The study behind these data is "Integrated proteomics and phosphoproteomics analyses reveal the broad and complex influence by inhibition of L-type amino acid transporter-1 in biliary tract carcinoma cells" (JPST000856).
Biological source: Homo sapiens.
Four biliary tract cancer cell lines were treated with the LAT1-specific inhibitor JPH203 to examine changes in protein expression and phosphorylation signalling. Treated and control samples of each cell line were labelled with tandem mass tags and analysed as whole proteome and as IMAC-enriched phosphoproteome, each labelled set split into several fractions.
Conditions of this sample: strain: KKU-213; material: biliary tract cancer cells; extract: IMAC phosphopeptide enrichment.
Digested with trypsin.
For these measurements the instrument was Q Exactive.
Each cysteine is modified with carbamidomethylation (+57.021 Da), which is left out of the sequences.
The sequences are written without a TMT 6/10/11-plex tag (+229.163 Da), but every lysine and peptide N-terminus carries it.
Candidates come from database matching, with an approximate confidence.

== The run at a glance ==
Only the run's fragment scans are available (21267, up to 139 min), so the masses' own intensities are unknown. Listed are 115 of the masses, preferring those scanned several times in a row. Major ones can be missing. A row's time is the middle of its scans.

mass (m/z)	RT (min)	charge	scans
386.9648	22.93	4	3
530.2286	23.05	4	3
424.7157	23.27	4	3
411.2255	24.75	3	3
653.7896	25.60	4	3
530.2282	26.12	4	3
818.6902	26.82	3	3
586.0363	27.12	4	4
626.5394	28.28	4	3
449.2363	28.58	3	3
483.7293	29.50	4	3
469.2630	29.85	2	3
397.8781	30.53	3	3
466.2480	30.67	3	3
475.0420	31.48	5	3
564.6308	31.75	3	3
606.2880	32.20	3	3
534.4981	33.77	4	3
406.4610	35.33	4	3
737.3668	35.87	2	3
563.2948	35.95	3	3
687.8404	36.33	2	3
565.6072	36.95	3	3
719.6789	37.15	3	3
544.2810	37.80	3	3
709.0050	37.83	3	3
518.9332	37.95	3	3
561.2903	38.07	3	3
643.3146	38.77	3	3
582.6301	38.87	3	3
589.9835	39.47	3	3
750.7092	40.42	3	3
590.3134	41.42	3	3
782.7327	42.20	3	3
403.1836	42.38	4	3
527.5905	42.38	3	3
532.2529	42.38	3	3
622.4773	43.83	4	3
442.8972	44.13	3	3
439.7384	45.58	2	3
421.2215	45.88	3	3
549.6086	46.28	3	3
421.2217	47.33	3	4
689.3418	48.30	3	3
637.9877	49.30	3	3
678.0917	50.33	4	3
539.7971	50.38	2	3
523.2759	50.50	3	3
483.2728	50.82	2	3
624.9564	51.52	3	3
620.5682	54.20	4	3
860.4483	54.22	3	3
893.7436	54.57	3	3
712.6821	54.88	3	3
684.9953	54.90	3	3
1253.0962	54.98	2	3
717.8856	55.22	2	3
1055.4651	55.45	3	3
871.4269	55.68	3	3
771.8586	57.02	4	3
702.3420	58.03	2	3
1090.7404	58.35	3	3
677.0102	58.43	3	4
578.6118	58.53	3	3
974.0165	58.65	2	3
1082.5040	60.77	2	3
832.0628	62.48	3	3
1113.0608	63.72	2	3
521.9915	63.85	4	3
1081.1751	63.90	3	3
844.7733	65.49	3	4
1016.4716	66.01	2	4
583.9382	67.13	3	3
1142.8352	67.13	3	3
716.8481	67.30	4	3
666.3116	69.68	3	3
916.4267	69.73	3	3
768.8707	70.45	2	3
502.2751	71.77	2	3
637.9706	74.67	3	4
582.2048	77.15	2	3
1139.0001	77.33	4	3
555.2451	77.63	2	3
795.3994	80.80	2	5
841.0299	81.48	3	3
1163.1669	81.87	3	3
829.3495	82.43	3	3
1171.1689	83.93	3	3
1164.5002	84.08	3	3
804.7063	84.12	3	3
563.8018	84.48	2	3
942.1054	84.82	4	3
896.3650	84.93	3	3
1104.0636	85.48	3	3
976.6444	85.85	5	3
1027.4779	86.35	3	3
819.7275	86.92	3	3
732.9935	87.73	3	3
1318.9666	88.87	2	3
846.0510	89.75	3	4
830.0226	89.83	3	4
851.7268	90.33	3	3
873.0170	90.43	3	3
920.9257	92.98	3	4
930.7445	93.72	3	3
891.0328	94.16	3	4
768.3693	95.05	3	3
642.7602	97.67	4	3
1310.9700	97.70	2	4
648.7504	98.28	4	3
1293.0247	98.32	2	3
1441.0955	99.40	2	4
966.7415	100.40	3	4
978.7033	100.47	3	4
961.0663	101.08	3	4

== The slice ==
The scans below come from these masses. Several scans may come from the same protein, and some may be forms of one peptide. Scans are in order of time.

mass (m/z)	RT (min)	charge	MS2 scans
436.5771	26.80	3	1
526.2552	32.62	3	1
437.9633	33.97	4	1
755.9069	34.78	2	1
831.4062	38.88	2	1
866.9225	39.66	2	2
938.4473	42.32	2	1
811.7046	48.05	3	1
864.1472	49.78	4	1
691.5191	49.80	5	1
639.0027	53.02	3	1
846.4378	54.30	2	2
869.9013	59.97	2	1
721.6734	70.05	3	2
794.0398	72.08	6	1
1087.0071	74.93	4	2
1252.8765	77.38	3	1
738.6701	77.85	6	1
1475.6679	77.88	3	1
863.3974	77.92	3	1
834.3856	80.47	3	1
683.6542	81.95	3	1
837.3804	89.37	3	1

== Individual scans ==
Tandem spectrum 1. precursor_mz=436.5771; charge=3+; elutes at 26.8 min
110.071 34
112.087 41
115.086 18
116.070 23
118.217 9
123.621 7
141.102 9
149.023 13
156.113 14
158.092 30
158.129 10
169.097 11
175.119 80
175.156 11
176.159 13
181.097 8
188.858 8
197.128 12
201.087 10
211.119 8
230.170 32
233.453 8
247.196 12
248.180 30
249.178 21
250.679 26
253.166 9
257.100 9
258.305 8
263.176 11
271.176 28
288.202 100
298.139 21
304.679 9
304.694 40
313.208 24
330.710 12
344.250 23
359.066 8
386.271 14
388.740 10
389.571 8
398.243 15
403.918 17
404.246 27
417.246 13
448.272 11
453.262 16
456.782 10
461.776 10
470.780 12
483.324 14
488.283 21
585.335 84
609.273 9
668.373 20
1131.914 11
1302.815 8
Explained peaks:
  112.087 R-NH3 immonium
  141.102 PA-CO internal
  158.092 y(1)-NH3
  169.097 PA internal
  175.119 y(1)
  201.087 AE internal
  230.170 cleaved tag
  263.176 b(2)-NH3^2
  271.176 y(2)-NH3
  288.202 y(2)
  298.139 PAE internal
  313.208 b(3)-H3PO4^2
  386.271 b(1)
  403.918 parent-H3PO4^3
  417.246 y(3)
  461.776 b(6)-H3PO4^2
  488.283 y(4)
  585.335 y(5)
  668.373 y(6)-H3PO4
Rank 1: RRT[Phospho]PAEIR
P(correct): 99%

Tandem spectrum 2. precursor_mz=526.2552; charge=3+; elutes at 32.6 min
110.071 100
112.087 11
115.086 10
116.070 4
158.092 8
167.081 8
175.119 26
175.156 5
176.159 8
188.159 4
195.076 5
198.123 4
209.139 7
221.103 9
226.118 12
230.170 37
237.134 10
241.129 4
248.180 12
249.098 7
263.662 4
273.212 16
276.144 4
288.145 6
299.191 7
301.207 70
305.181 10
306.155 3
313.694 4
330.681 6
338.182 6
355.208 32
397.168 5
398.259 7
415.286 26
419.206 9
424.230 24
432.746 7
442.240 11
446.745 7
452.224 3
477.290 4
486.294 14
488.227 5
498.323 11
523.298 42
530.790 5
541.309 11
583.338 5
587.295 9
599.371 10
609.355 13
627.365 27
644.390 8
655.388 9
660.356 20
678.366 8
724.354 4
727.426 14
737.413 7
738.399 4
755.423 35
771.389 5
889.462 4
Explained peaks:
  110.071 H immonium
  112.087 R-NH3 immonium
  158.092 y(1)-NH3
  175.119 y(1)
  198.123 PQ-CO internal
  209.139 HV-CO internal
  226.118 PQ internal
  230.170 cleaved tag
  237.134 HV internal
  273.212 a(1)
  301.207 b(1)
  355.208 y(3)-CH4SO
  398.259 b(2)
  419.206 y(3)
  446.745 b(6)^2
  488.227 y(4)-H3PO4
  498.323 a(3)
  530.790 b(8)-H3PO4^2
  587.295 y(5)-H3PO4
  599.371 a(4)
  609.355 b(4)-H2O
  627.365 b(4)
  724.354 y(6)-H3PO4
  727.426 a(5)
  737.413 b(5)-H2O
  738.399 b(5)-NH3
  755.423 b(5)
Rank 1: APQTQHVS[Phospho]PM[Oxidation]R
P(correct): 99%

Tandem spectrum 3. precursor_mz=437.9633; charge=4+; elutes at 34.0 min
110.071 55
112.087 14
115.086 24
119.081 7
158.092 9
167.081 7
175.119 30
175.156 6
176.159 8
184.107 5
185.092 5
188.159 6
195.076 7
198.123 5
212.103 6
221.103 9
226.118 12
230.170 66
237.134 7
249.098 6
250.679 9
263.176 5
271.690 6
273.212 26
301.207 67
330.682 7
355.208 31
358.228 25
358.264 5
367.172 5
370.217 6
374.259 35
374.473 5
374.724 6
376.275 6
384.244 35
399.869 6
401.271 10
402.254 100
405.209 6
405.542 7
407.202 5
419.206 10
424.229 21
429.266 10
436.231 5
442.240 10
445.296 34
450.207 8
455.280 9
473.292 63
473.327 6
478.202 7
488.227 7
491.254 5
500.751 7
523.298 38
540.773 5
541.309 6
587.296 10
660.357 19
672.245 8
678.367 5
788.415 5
Relative to scan 2, this peptide measures about 172.08 Da heavier. Shared peaks include that scan's b(1), y(1) and y(3).
Explained peaks:
  110.071 H immonium
  112.087 R-NH3 immonium
  158.092 y(1)-NH3
  175.119 y(1)
  198.123 PQ-CO internal
  226.118 PQ internal
  230.170 cleaved tag
  237.134 HV internal
  273.212 a(1)
  301.207 b(1)
  355.208 y(3)-CH4SO
  367.172 TQH internal
  374.259 a(2)
  384.244 b(2)-H2O
  402.254 b(2)
  419.206 y(3)
  445.296 a(3)
  455.280 b(3)-H2O
  473.292 b(3)
  488.227 y(4)-H3PO4
  587.296 y(5)-H3PO4
Rank 1: ATAPQTQHVS[Phospho]PM[Oxidation]R
P(correct): 95%

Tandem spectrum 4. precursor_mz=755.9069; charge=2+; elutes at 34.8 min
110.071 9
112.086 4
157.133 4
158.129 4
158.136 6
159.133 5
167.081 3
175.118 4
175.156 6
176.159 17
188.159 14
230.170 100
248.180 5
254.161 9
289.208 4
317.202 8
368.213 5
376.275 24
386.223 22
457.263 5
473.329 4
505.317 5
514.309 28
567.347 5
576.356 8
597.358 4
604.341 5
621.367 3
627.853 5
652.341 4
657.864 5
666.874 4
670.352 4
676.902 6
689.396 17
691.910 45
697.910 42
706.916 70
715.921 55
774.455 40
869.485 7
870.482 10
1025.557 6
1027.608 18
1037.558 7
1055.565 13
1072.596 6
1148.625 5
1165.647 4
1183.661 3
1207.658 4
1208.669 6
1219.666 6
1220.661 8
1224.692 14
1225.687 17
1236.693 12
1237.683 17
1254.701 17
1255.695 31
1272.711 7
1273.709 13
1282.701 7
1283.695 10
Explained peaks:
  112.086 R-NH3 immonium
  230.170 cleaved tag
  289.208 a(1)
  317.202 b(1)
  376.275 y(1)
  386.223 b(2)-H3PO4
  457.263 y(6)-NH3^2
  505.317 y(2)
  514.309 y(7)^2
  576.356 y(3)
  652.341 PRPTAE internal
  706.916 parent-H3PO4^2
  774.455 y(5)
  1027.608 y(7)
  1037.558 b(8)-H3PO4
Rank 1: SS[Phospho]PRPTAEK
P(correct): 99%

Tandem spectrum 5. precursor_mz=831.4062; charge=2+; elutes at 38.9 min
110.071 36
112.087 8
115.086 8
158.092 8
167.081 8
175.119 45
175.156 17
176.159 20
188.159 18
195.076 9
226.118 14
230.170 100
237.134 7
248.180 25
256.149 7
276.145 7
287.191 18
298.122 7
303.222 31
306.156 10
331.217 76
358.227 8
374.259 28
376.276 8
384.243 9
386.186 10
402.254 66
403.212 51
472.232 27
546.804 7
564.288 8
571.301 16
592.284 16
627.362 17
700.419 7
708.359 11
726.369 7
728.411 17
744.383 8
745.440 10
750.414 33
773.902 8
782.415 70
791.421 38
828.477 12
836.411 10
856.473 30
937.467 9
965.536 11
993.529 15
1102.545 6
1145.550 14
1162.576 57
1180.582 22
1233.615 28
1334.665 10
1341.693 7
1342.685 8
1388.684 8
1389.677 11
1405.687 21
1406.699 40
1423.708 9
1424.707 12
Explained peaks:
  110.071 H immonium
  112.087 R-NH3 immonium
  158.092 y(1)-NH3
  175.119 y(1)
  226.118 PQ internal
  230.170 cleaved tag
  237.134 HV internal
  303.222 a(1)
  306.156 y(2)
  331.217 b(1)
  374.259 a(2)
  384.243 b(2)-H2O
  386.186 y(3)-NH3
  402.254 b(2)
  403.212 y(3)
  472.232 y(4)-H3PO4
  546.804 b(8)^2
  571.301 y(5)-H3PO4
  592.284 PQTQH internal
  627.362 b(4)
  700.419 a(5)
  708.359 y(6)-H3PO4
  728.411 b(5)
  782.415 parent-H3PO4^2
  828.477 a(6)
  836.411 y(7)-H3PO4
  856.473 b(6)
  937.467 y(8)-H3PO4
  965.536 a(7)
  993.529 b(7)
  1162.576 y(10)-H3PO4
  1233.615 y(11)-H3PO4
Rank 1: TAPQTQHVS[Phospho]PMR
P(correct): 99%

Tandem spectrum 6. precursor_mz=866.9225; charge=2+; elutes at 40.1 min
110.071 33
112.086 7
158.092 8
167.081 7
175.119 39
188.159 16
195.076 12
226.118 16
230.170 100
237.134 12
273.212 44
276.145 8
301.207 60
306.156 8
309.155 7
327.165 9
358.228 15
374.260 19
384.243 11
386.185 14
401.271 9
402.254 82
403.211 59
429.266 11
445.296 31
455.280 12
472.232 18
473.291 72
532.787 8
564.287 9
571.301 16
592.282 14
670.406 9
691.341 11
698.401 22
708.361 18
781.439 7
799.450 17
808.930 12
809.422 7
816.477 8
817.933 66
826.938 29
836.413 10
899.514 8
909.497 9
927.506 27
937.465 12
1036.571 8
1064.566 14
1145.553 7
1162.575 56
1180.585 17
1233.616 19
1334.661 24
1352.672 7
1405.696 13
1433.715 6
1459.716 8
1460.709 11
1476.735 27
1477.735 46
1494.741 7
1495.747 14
Relative to scan 3, the neutral mass is about 15.99 Da lighter. The peaks in common include scan 3's b(1), b(2), b(3) and y(1). Moved by the same mass: that scan's y(3) to 403.211.
Explained peaks:
  110.071 H immonium
  112.086 R-NH3 immonium
  158.092 y(1)-NH3
  175.119 y(1)
  226.118 PQ internal
  230.170 cleaved tag
  237.134 HV internal
  273.212 a(1)
  301.207 b(1)
  306.156 y(2)
  309.155 PQT-H2O internal
  327.165 PQT internal
  374.260 a(2)
  384.243 b(2)-H2O
  386.185 y(3)-NH3
  402.254 b(2)
  403.211 y(3)
  445.296 a(3)
  455.280 b(3)-H2O
  472.232 y(4)-H3PO4
  473.291 b(3)
  532.787 b(8)^2
  571.301 y(5)-H3PO4
  592.282 PQTQH internal
  670.406 a(5)
  698.401 b(5)
  708.361 y(6)-H3PO4
  781.439 b(6)-H2O
  799.450 b(6)
  817.933 parent-H3PO4^2
  836.413 y(7)-H3PO4
  899.514 a(7)
  909.497 b(7)-H2O
  927.506 b(7)
  937.465 y(8)-H3PO4
  1036.571 a(8)
  1064.566 b(8)
  1162.575 y(10)-H3PO4
  1233.616 y(11)-H3PO4
  1334.661 y(12)-H3PO4
Rank 1: ATAPQTQHVS[Phospho]PMR
P(correct): 99%

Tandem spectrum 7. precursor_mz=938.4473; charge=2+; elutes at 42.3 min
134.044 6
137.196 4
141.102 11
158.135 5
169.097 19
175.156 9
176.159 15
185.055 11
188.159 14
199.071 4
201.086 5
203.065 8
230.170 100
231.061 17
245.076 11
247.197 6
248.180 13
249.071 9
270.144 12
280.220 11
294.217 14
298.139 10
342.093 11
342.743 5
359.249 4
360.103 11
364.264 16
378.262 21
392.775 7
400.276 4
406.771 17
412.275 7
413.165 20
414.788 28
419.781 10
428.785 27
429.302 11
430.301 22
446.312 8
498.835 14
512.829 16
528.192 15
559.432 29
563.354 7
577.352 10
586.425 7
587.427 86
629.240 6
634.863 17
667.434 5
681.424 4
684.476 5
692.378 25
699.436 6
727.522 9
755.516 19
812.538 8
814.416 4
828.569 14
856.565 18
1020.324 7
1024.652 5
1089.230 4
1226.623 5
Explained peaks:
  134.044 y(1)
  230.170 cleaved tag
  231.061 y(2)-H2O
  249.071 y(2)
  270.144 PAT internal
  298.139 PAE internal
  342.093 EDD-H2O internal
  360.103 EDD internal
  413.165 PAED internal
  512.829 b(6)^2
  528.192 PAEDD internal
  559.432 a(1)
  577.352 b(7)^2
  587.427 b(1)
  634.863 b(8)^2
  684.476 b(2)
  692.378 b(9)^2
  727.522 a(3)
  755.516 b(3)
  814.416 b(11)^2
  828.569 a(4)
  856.565 b(4)
  1020.324 y(9)
  1024.652 b(6)
Rank 1: KPATPAEDDEDDD
P(correct): 99%

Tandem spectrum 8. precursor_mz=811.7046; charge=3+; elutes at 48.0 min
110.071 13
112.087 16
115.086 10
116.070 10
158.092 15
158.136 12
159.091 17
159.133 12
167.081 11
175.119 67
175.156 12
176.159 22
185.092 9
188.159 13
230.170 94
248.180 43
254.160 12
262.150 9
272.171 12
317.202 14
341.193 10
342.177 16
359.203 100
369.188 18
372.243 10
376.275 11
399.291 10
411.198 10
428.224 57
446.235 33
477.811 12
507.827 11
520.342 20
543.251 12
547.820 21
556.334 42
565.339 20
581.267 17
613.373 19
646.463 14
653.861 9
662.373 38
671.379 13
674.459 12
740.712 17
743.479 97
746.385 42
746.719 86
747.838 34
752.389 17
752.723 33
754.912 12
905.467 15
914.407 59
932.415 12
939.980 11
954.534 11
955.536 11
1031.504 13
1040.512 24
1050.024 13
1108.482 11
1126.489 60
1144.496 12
Explained peaks:
  112.087 R-NH3 immonium
  158.092 y(1)-NH3
  159.091 W immonium
  167.081 PS-H2O internal
  175.119 y(1)
  185.092 PS internal
  230.170 cleaved tag
  254.160 PR internal
  262.150 y(2)
  317.202 b(1)
  341.193 y(3)-H2O
  342.177 y(3)-NH3
  359.203 y(3)
  369.188 PRD internal
  372.243 b(3)-H3PO4^2
  428.224 y(4)-H3PO4
  543.251 y(5)-H3PO4
  556.334 b(6)-H3PO4^2
  581.267 PRDPD internal
  646.463 a(2)
  662.373 b(8)-H3PO4^2
  674.459 b(2)
  743.479 b(3)-H3PO4
  747.838 y(13)-H3PO4^2
  754.912 b(10)-H3PO4^2
  905.467 b(12)-H3PO4^2
  914.407 y(8)-H3PO4
  1126.489 y(10)-H3PO4
Rank 1: SKS[Phospho]PRDPDANWDS[Phospho]PSR
P(correct): 99%

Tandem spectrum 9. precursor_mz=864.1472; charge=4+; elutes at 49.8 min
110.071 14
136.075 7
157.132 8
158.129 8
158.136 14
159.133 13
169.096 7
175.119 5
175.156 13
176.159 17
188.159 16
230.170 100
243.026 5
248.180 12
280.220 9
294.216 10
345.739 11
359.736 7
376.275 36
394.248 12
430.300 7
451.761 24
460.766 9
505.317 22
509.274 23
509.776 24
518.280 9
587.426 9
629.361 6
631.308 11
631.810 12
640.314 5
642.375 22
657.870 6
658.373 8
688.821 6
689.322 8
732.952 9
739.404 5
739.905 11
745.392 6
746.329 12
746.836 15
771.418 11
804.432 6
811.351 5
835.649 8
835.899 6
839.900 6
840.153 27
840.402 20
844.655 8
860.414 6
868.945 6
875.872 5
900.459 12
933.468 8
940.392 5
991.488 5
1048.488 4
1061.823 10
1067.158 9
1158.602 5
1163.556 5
Explained peaks:
  110.071 H immonium
  136.075 Y immonium
  230.170 cleaved tag
  294.216 b(1)^2
  359.736 b(2)^2
  376.275 y(1)
  394.248 b(3)-H3PO4^2
  451.761 b(4)-H3PO4^2
  505.317 y(2)
  509.274 b(5)-H3PO4^2
  509.776 b(5)-H3PO4^2 isotope
  587.426 b(1)
  629.361 y(6)^2
  631.308 b(7)-H3PO4^2
  631.810 b(7)-H3PO4^2 isotope
  642.375 y(3)
  657.870 y(7)^2
  658.373 y(7)^2 isotope
  688.821 b(8)-H3PO4^2
  689.322 b(8)-H3PO4^2 isotope
  739.404 y(8)^2
  746.329 b(9)-H3PO4^2
  746.836 b(9)-H3PO4^2 isotope
  771.418 y(4)
  900.459 y(5)
Rank 1: KMS[Phospho]DDEDDDEEEYGKEEHEK
P(correct): 99%

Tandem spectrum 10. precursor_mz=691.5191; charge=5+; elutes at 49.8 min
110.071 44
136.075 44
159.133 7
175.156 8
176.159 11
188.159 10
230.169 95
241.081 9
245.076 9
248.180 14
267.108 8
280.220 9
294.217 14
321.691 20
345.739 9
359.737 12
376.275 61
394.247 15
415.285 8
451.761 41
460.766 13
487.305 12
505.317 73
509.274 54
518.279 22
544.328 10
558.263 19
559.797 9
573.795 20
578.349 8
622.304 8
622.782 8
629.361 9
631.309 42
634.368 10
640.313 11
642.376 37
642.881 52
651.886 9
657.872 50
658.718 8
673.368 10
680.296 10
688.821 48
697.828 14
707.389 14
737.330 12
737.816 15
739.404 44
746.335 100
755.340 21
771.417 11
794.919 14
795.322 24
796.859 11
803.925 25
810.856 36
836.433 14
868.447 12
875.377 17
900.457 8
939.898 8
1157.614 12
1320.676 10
The same neutral mass as scan 9, at another charge and at about the same time. Recurring here: scan 9's y(1), y(2), y(3), y(4), y(5), y(6)^2, y(7)^2 and y(8)^2.
Explained peaks:
  110.071 H immonium
  136.075 Y immonium
  230.169 cleaved tag
  245.076 DE internal
  267.108 EH internal
  294.217 b(1)^2
  321.691 y(3)^2
  359.737 b(2)^2
  376.275 y(1)
  394.247 b(3)-H3PO4^2
  415.285 GK internal
  451.761 b(4)-H3PO4^2
  487.305 y(2)-H2O
  505.317 y(2)
  509.274 b(5)-H3PO4^2
  544.328 GKE internal
  558.263 b(5)^2
  573.795 b(6)-H3PO4^2
  578.349 YGK internal
  622.782 b(6)^2
  629.361 y(6)^2
  631.309 b(7)-H3PO4^2
  642.376 y(3)
  657.872 y(7)^2
  673.368 GKEE internal
  680.296 b(7)^2
  688.821 b(8)-H3PO4^2
  707.389 EYGK internal
  737.816 b(8)^2
  739.404 y(8)^2
  746.335 b(9)-H3PO4^2
  771.417 y(4)
  794.919 y(9)-H2O^2
  795.322 b(9)^2
  803.925 y(9)^2
  810.856 b(10)-H3PO4^2
  868.447 y(10)^2
  875.377 b(11)-H3PO4^2
  900.457 y(5)
  939.898 b(12)-H3PO4^2
Rank 1: KMS[Phospho]DDEDDDEEEYGKEEHEK
P(correct): 99%

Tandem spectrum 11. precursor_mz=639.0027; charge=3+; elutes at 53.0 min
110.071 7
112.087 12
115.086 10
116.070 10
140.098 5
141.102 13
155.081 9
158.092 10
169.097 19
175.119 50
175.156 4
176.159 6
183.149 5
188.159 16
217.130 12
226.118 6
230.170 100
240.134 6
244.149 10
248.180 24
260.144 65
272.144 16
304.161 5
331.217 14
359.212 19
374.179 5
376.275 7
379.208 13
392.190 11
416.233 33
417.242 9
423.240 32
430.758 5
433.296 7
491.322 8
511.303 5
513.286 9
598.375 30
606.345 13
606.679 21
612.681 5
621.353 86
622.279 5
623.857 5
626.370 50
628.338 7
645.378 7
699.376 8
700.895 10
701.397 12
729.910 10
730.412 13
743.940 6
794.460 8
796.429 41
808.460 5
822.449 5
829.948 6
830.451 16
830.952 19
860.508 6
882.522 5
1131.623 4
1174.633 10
Explained peaks:
  112.087 R-NH3 immonium
  158.092 y(1)-NH3
  175.119 y(1)
  226.118 PAG internal
  230.170 cleaved tag
  240.134 PAA internal
  304.161 y(2)
  331.217 a(1)
  359.212 b(1)
  416.233 b(2)
  417.242 y(3)
  511.303 b(8)^2
  513.286 b(3)
  598.375 a(4)
  606.345 parent-H3PO4^3
  606.679 parent-H3PO4^3 isotope
  623.857 b(11)^2
  626.370 b(4)
  628.338 y(6)-H3PO4
  699.376 y(7)-H3PO4
  700.895 b(13)-H3PO4^2
  701.397 y(14)-H3PO4^2
  729.910 y(15)-H3PO4^2
  730.412 y(15)-H3PO4^2 isotope
  794.460 b(6)
  796.429 y(8)-H3PO4
Rank 1: EGPLPAARPAGAT[Phospho]LER
P(correct): 99%

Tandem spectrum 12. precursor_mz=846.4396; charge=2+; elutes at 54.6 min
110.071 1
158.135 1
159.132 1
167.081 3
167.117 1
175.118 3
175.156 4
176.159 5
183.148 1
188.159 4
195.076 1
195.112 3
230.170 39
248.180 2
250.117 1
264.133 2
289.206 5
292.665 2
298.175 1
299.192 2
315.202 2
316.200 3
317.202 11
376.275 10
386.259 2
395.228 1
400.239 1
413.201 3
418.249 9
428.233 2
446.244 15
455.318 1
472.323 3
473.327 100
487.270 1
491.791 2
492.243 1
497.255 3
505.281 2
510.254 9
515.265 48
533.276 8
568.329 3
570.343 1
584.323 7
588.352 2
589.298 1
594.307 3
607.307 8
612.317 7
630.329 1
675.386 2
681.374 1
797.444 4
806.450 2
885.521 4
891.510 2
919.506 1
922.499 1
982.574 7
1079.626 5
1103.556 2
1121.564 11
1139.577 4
Explained peaks:
  167.117 PP-CO internal
  195.112 PP internal
  230.170 cleaved tag
  289.206 a(1)
  298.175 PLS internal
  317.202 b(1)
  376.275 y(1)
  395.228 PPLS internal
  413.201 PLSD internal
  418.249 a(2)
  428.233 b(2)-H2O
  446.244 b(2)
  455.318 y(2)-H2O
  473.327 y(2)
  491.791 y(7)^2
  510.254 PPLSD internal
  515.265 b(3)-H3PO4
  570.343 y(3)-H2O
  588.352 y(3)
  607.307 PPPLSD internal
  612.317 b(4)-H3PO4
  675.386 y(4)
  797.444 parent-H3PO4^2
  885.521 y(6)
  919.506 b(7)-H3PO4
  982.574 y(7)
  1079.626 y(8)
  1121.564 b(9)-H3PO4
Rank 1: SES[Phospho]PPPLSDPK
P(correct): 99%

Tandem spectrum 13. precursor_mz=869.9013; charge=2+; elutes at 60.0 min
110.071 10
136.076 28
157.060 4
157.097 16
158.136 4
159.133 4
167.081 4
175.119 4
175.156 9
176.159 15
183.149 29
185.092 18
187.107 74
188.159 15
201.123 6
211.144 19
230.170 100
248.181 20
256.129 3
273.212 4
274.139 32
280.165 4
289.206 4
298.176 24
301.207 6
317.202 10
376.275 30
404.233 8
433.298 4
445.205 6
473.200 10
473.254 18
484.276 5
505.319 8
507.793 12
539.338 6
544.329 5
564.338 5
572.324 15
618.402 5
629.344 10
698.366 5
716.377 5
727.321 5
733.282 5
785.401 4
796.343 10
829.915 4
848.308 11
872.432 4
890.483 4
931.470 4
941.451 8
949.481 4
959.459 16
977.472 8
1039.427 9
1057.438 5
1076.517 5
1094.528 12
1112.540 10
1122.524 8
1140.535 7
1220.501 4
Explained peaks:
  230.170 cleaved tag
  317.202 a(1)
  376.275 y(1)
  505.319 y(2)
  618.402 y(3)
  698.366 b(4)-H2O
  716.377 b(4)
  785.401 b(5)-H3PO4
Rank 1: DEELS[Phospho]S[Phospho]ALEK
P(correct): 80%

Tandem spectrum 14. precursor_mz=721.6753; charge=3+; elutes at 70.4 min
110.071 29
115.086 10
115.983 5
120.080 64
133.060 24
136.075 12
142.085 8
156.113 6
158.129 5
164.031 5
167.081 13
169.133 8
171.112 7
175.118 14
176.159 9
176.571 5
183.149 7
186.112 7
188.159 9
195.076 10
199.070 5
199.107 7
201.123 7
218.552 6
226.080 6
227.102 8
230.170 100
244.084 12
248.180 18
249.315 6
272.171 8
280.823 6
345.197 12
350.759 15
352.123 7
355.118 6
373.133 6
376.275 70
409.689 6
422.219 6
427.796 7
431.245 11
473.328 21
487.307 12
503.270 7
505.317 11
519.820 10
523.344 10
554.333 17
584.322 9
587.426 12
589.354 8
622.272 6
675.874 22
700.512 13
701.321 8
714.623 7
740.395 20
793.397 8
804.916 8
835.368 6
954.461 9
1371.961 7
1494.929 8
Explained peaks: -
Rank 1: unknown

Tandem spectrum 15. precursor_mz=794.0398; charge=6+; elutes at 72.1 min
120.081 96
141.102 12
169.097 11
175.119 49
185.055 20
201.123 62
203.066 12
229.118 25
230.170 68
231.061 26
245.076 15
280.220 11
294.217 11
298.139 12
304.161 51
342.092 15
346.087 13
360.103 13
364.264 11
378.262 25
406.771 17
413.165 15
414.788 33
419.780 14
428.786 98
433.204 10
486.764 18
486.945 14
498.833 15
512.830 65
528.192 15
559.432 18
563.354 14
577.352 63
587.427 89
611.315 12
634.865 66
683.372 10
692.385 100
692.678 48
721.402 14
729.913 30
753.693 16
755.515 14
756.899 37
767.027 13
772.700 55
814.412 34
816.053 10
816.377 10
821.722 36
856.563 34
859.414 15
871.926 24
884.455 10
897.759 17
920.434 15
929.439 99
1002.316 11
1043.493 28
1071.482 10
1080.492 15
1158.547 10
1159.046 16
Against scan 7, the neutral mass is about 2883.32 Da heavier. Shared peaks include that scan's b(1), b(3), b(4), b(6)^2, b(7)^2, b(8)^2, b(9)^2 and b(11)^2.
Explained peaks:
  120.081 F immonium
  141.102 PA-CO internal
  169.097 PA internal
  175.119 y(1)
  201.123 DI-CO internal
  203.066 DD-CO internal
  229.118 DI internal
  230.170 cleaved tag
  231.061 DD internal
  245.076 ED internal
  294.217 b(1)^2
  298.139 PAE internal
  304.161 y(2)
  342.092 EDD-H2O internal
  346.087 DDD internal
  360.103 EDD internal
  378.262 b(3)^2
  413.165 PAED internal
  419.780 b(4)-H2O^2
  428.786 b(4)^2
  433.204 y(3)
  486.764 y(8)^2
  486.945 y(10)^3
  512.830 b(6)^2
  528.192 PAEDD internal
  559.432 a(1)
  577.352 b(7)^2
  587.427 b(1)
  611.315 y(13)^3
  634.865 b(8)^2
  683.372 b(9)-H2O^2
  692.385 b(9)^2
  721.402 y(10)-NH3^2
  729.913 y(10)^2
  755.515 b(3)
  756.899 b(10)^2
  814.412 b(11)^2
  856.563 b(4)
  871.926 b(12)^2
  884.455 y(7)-NH3
  920.434 b(13)-H2O^2
  929.439 b(13)^2
  1043.493 b(15)^2
  1158.547 y(18)-H3PO4^2
  1159.046 y(18)-H3PO4^2 isotope
Rank 1: KPATPAEDDEDDDIDLFGS[Phospho]DNEEEDKEAAQLREER
P(correct): 99%

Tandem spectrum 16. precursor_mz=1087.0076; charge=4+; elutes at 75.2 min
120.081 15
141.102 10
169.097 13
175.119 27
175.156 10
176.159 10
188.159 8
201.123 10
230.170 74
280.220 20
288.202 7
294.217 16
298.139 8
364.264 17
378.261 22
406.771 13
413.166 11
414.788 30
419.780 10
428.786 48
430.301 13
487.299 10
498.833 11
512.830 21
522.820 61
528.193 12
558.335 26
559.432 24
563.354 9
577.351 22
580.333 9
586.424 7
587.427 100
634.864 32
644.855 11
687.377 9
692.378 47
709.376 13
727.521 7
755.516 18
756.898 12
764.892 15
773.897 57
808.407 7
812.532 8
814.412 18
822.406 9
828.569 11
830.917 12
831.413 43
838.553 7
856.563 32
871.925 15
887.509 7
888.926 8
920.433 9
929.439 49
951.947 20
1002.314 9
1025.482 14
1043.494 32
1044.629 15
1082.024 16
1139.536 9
Against scan 15, this peptide measures about 414.19 Da lighter. Recurring here: scan 15's b(8)^2, b(9)^2, b(10)^2, b(11)^2, b(12)^2, b(13)^2, b(15)^2 and y(1). Moved by the same mass, divided by the ion's charge: that scan's y(10)^2 to 522.820 (y(7)^2 here).
Explained peaks:
  120.081 F immonium
  141.102 PA-CO internal
  169.097 PA internal
  175.119 y(1)
  230.170 cleaved tag
  288.202 y(2)
  294.217 b(1)^2
  298.139 PAE internal
  378.261 b(3)^2
  413.166 PAED internal
  419.780 b(4)-H2O^2
  428.786 b(4)^2
  487.299 y(4)
  512.830 b(6)^2
  522.820 y(7)^2
  528.193 PAEDD internal
  558.335 y(5)
  559.432 a(1)
  577.351 b(7)^2
  580.333 y(8)^2
  587.427 b(1)
  634.864 b(8)^2
  644.855 y(9)^2
  687.377 y(6)
  692.378 b(9)^2
  709.376 y(10)^2
  727.521 a(3)
  755.516 b(3)
  756.898 b(10)^2
  764.892 y(11)-H2O^2
  773.897 y(11)^2
  814.412 b(11)^2
  822.406 y(12)-NH3^2
  828.569 a(4)
  830.917 y(12)^2
  838.553 b(4)-H2O
  856.563 b(4)
  871.925 b(12)^2
  920.433 b(13)-H2O^2
  929.439 b(13)^2
  1043.494 b(15)^2
  1044.629 y(7)
Rank 1: KPATPAEDDEDDDIDLFGS[Phospho]DNEEEDKEAAQLR
P(correct): 99%

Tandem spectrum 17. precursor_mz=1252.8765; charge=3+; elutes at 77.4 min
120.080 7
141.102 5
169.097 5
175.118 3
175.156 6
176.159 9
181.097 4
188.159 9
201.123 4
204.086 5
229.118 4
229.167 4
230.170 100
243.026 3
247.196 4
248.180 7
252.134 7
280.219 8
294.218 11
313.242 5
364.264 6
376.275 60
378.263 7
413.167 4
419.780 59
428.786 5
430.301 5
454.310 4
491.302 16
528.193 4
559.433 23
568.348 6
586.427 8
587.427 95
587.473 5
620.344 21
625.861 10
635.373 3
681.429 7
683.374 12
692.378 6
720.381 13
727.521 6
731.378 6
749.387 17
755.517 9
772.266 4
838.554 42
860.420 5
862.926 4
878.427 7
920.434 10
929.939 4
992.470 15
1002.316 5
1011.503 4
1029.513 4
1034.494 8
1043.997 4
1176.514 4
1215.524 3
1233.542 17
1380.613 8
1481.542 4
Against scan 16, the neutral mass is about 588.39 Da lighter. Recurring here: scan 16's b(1), b(1)^2, b(3) and b(3)^2.
Explained peaks:
  120.080 F immonium
  141.102 PA-CO internal
  169.097 PA internal
  201.123 DI-CO internal
  229.118 DI internal
  230.170 cleaved tag
  294.218 b(1)^2
  376.275 y(1)
  378.263 b(3)^2
  413.167 PAED internal
  419.780 b(4)-H3PO4^2
  491.302 y(2)
  528.193 PAEDD internal
  559.433 a(1)
  568.348 b(7)-H3PO4^2
  587.427 b(1)
  620.344 y(3)
  625.861 b(8)-H3PO4^2
  683.374 b(9)-H3PO4^2
  727.521 a(3)
  731.378 y(4)-H2O
  749.387 y(4)
  755.517 b(3)
  838.554 b(4)-H3PO4
  860.420 y(5)-H2O
  862.926 b(12)-H3PO4^2
  878.427 y(5)
  920.434 b(13)-H3PO4^2
  992.470 y(6)
  1034.494 b(15)-H3PO4^2
  1176.514 y(8)-H3PO4
  1233.542 y(9)-H3PO4
  1380.613 y(10)-H3PO4
Rank 1: KPAT[Phospho]PAEDDEDDDIDLFGS[Phospho]DNEEEDK
P(correct): 99%

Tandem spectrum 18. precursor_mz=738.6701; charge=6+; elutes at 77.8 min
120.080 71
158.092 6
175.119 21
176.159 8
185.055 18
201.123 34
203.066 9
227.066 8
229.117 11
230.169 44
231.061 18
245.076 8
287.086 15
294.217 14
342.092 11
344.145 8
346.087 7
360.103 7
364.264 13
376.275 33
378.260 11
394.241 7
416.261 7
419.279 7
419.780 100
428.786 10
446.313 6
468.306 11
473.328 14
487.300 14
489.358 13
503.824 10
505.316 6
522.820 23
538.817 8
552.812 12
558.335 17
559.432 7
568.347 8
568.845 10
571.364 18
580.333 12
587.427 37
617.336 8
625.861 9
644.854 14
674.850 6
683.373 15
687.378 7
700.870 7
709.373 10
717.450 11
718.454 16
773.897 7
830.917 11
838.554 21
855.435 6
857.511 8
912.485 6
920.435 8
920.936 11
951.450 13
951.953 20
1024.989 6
Explained peaks:
  120.080 F immonium
  158.092 y(1)-NH3
  175.119 y(1)
  201.123 DI-CO internal
  203.066 DD-CO internal
  227.066 ED-H2O internal
  229.117 DI internal
  230.169 cleaved tag
  231.061 DD internal
  245.076 ED internal
  294.217 b(1)^2
  342.092 EDD-H2O internal
  344.145 DDI internal
  346.087 DDD internal
  360.103 EDD internal
  378.260 b(3)^2
  416.261 y(3)
  419.780 b(4)-H3PO4^2
  468.306 b(5)-H3PO4^2
  487.300 y(4)
  503.824 b(6)-H3PO4^2
  522.820 y(7)^2
  552.812 b(6)^2
  558.335 y(5)
  559.432 a(1)
  568.347 b(7)-H3PO4^2
  568.845 b(7)-H3PO4^2 isotope
  580.333 y(8)^2
  587.427 b(1)
  617.336 b(7)^2
  625.861 b(8)-H3PO4^2
  644.854 y(9)^2
  674.850 b(8)^2
  683.373 b(9)-H3PO4^2
  687.378 y(6)
  700.870 y(10)-NH3^2
  709.373 y(10)^2
  773.897 y(11)^2
  830.917 y(12)^2
  838.554 b(4)-H3PO4
  920.435 b(13)-H3PO4^2
  920.936 b(13)-H3PO4^2 isotope
  951.450 y(15)-H3PO4^2
  951.953 y(15)-H3PO4^2 isotope
  1024.989 y(16)-H3PO4^2
Rank 1: KPAT[Phospho]PAEDDEDDDIDLFGS[Phospho]DNEEEDKEAAQLR isolated at M+2
P(correct): 98%

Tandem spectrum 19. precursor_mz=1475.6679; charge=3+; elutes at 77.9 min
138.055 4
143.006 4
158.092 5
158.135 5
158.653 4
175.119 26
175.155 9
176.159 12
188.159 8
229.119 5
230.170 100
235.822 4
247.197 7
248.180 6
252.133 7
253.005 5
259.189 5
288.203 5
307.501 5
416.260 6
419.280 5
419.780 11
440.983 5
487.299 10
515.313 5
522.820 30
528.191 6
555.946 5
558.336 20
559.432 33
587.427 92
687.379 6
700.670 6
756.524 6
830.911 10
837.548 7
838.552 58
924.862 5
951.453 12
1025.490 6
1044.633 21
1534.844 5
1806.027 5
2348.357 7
Compared with scan 16, this peptide measures about 79.98 Da heavier. Shared peaks include that scan's y(1), y(2), y(4), y(5), y(6), y(7), y(7)^2 and y(12)^2.
Explained peaks:
  158.092 y(1)-NH3
  175.119 y(1)
  229.119 DI internal
  230.170 cleaved tag
  288.203 y(2)
  416.260 y(3)
  419.780 b(4)-H3PO4^2
  487.299 y(4)
  522.820 y(7)^2
  528.191 PAEDD internal
  558.336 y(5)
  559.432 a(1)
  587.427 b(1)
  687.379 y(6)
  830.911 y(12)^2
  838.552 b(4)-H3PO4
  951.453 y(15)-H3PO4^2
  1044.633 y(7)
Rank 1: KPAT[Phospho]PAEDDEDDDIDLFGS[Phospho]DNEEEDKEAAQLR
P(correct): 90%

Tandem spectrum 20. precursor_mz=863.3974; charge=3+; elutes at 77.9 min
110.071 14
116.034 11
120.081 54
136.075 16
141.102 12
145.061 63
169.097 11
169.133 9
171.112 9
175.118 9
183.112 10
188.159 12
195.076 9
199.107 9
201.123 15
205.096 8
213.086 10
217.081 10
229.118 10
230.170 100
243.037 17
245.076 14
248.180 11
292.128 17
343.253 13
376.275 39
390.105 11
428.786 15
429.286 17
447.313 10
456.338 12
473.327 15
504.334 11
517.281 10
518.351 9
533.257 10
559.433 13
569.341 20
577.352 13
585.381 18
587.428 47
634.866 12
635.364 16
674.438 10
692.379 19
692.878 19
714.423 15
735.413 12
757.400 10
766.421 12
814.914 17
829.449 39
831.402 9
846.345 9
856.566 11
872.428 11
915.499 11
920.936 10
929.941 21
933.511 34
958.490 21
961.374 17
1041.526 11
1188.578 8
Relative to scan 16, the neutral mass is about 1756.83 Da lighter. The peaks in common include that scan's b(1), b(4), b(4)^2, b(7)^2, b(8)^2 and b(9)^2.
Explained peaks:
  120.081 F immonium
  145.061 y(2)-H3PO4
  230.170 cleaved tag
  243.037 y(2)
  292.128 y(3)-H3PO4
  390.105 y(3)
  428.786 b(4)^2
  559.433 a(1)
  577.352 b(7)^2
  587.428 b(1)
  634.866 b(8)^2
  635.364 b(8)^2 isotope
  692.379 b(9)^2
  692.878 b(9)^2 isotope
  856.566 b(4)
  920.936 b(13)-NH3^2
Rank 1: KPATPAEDDEDDDIDLFGS[Phospho]
P(correct): 99%

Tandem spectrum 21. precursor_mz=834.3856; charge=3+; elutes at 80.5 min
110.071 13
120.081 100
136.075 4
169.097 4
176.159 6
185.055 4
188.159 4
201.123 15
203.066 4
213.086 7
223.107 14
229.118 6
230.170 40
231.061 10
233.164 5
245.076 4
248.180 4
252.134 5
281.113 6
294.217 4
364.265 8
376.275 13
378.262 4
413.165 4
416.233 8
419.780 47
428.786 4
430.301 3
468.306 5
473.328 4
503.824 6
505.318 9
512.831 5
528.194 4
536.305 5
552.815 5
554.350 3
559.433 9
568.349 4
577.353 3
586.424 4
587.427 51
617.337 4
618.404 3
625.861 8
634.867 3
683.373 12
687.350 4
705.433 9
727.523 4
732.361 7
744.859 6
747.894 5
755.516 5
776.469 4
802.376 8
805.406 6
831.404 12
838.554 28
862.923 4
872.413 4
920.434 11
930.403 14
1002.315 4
Compared with scan 17, this peptide measures about 1255.47 Da lighter. Shared peaks include scan 17's b(1), b(1)^2, b(3) and b(3)^2.
Explained peaks:
  120.081 F immonium
  169.097 PA internal
  201.123 DI-CO internal
  203.066 DD-CO internal
  223.107 y(2)
  229.118 DI internal
  230.170 cleaved tag
  231.061 DD internal
  245.076 ED internal
  294.217 b(1)^2
  378.262 b(3)^2
  413.165 PAED internal
  419.780 b(4)-H3PO4^2
  468.306 b(5)-H3PO4^2
  503.824 b(6)-H3PO4^2
  528.194 PAEDD internal
  552.815 b(6)^2
  559.433 a(1)
  568.349 b(7)-H3PO4^2
  587.427 b(1)
  617.337 b(7)^2
  625.861 b(8)-H3PO4^2
  683.373 b(9)-H3PO4^2
  727.523 a(3)
  732.361 b(9)^2
  747.894 b(10)-H3PO4^2
  755.516 b(3)
  805.406 b(11)-H3PO4^2
  838.554 b(4)-H3PO4
  862.923 b(12)-H3PO4^2
  920.434 b(13)-H3PO4^2
Rank 1: KPAT[Phospho]PAEDDEDDDIDLFG
P(correct): 99%

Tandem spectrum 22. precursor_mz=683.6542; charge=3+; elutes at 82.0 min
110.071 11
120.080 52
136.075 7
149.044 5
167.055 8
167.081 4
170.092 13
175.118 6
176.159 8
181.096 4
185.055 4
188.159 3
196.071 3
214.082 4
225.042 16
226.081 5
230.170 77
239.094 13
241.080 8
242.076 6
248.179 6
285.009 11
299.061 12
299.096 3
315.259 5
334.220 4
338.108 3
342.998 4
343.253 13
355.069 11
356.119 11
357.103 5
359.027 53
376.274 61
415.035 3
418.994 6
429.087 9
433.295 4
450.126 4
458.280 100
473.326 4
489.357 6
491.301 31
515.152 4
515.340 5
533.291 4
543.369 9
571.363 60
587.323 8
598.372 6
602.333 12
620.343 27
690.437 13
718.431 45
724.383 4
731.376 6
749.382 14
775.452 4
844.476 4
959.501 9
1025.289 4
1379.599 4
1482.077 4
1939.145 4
Relative to scan 17, the neutral mass is about 1707.67 Da lighter. The peaks in common include scan 17's y(1), y(2), y(3) and y(4).
Explained peaks:
  120.080 F immonium
  230.170 cleaved tag
  315.259 a(1)
  343.253 b(1)
  376.274 y(1)
  458.280 b(2)
  491.301 y(2)
  543.369 a(3)
  571.363 b(3)
  602.333 y(3)-H2O
  620.343 y(3)
  690.437 a(4)
  718.431 b(4)
  731.376 y(4)-H2O
  749.382 y(4)
  775.452 b(5)
  844.476 b(6)-H3PO4
  959.501 b(7)-H3PO4
Rank 1: IDLFGS[Phospho]DNEEEDK
P(correct): 99%

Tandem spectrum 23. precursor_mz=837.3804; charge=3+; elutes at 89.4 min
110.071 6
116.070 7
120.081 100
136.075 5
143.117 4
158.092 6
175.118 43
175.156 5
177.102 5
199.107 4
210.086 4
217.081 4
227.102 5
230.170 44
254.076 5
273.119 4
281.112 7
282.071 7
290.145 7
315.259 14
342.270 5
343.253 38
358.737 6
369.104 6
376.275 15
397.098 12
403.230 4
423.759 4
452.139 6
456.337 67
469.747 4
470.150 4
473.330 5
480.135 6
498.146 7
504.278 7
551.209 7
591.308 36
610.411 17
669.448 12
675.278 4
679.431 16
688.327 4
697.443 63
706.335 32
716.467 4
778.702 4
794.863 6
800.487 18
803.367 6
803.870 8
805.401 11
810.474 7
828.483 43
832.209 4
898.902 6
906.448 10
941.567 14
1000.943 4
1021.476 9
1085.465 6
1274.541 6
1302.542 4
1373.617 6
Explained peaks:
  158.092 y(1)-NH3
  175.118 y(1)
  217.081 DT internal
  230.170 cleaved tag
  273.119 y(2)-NH3
  290.145 y(2)
  315.259 a(1)
  343.253 b(1)
  403.230 y(3)
  456.337 b(2)
  504.278 y(4)
  591.308 y(5)
  610.411 b(4)
  669.448 a(5)
  679.431 b(5)-H2O
  688.327 y(6)-H2O
  697.443 b(5)
  706.335 y(6)
  800.487 a(6)
  805.401 y(7)
  810.474 b(6)-H2O
  828.483 b(6)
  906.448 y(8)
  941.567 b(7)
  1021.476 y(9)
Rank 1: ILPGSMIVS[Phospho]S[Phospho]DDTVDSTIDR
P(correct): 99%

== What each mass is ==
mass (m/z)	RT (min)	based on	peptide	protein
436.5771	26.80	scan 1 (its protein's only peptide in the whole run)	RRT[Phospho]PAEIR	DNAJC11 (rests on one peptide)
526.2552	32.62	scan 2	APQTQHVS[Phospho]PM[Oxidation]R	EEF1D
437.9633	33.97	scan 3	ATAPQTQHVS[Phospho]PM[Oxidation]R	EEF1D
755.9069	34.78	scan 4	SS[Phospho]PRPTAEK	AFF4
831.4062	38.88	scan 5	TAPQTQHVS[Phospho]PMR	EEF1D
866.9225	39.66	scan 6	ATAPQTQHVS[Phospho]PMR	EEF1D
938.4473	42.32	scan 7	KPATPAEDDEDDD	EEF1D
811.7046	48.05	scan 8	SKS[Phospho]PRDPDANWDS[Phospho]PSR	AFF4
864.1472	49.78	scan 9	KMS[Phospho]DDEDDDEEEYGKEEHEK	SUPT6H
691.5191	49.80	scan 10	KMS[Phospho]DDEDDDEEEYGKEEHEK	SUPT6H
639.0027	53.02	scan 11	EGPLPAARPAGAT[Phospho]LER	ERBB2
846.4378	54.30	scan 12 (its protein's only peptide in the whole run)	SES[Phospho]PPPLSDPK	BRD3 (rests on one peptide)
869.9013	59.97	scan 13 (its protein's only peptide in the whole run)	DEELS[Phospho]S[Phospho]ALEK (uncertain)	TSG101, if the peptide is right (rests on one peptide)
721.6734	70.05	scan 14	unknown	-
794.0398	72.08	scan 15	KPATPAEDDEDDDIDLFGS[Phospho]DNEEEDKEAAQLREER	EEF1D
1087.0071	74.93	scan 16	KPATPAEDDEDDDIDLFGS[Phospho]DNEEEDKEAAQLR	EEF1D
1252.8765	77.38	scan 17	KPAT[Phospho]PAEDDEDDDIDLFGS[Phospho]DNEEEDK	EEF1D
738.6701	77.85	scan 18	KPAT[Phospho]PAEDDEDDDIDLFGS[Phospho]DNEEEDKEAAQLR isolated at M+2	EEF1D
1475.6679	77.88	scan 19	KPAT[Phospho]PAEDDEDDDIDLFGS[Phospho]DNEEEDKEAAQLR	EEF1D
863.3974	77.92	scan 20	KPATPAEDDEDDDIDLFGS[Phospho]	EEF1D
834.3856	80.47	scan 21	KPAT[Phospho]PAEDDEDDDIDLFG	EEF1D
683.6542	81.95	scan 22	IDLFGS[Phospho]DNEEEDK	EEF1D
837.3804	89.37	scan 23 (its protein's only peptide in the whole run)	ILPGSMIVS[Phospho]S[Phospho]DDTVDSTIDR	DBR1 (rests on one peptide)

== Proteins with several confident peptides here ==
- Scans 2, 3, 5, 6, 7, 15, 16, 17, 18, 19, 20, 21 and 22: 10 peptides of Elongation factor 1-delta (EEF1D, P29692). These scans cover residues 124-136 and 144-178 of its 281 residues.
- Scans 4 and 8: 2 peptides of AF4/FMR2 family member 4 (AFF4, Q9UHB7). These scans cover residues 210-225 and 619-627 of its 1163 residues.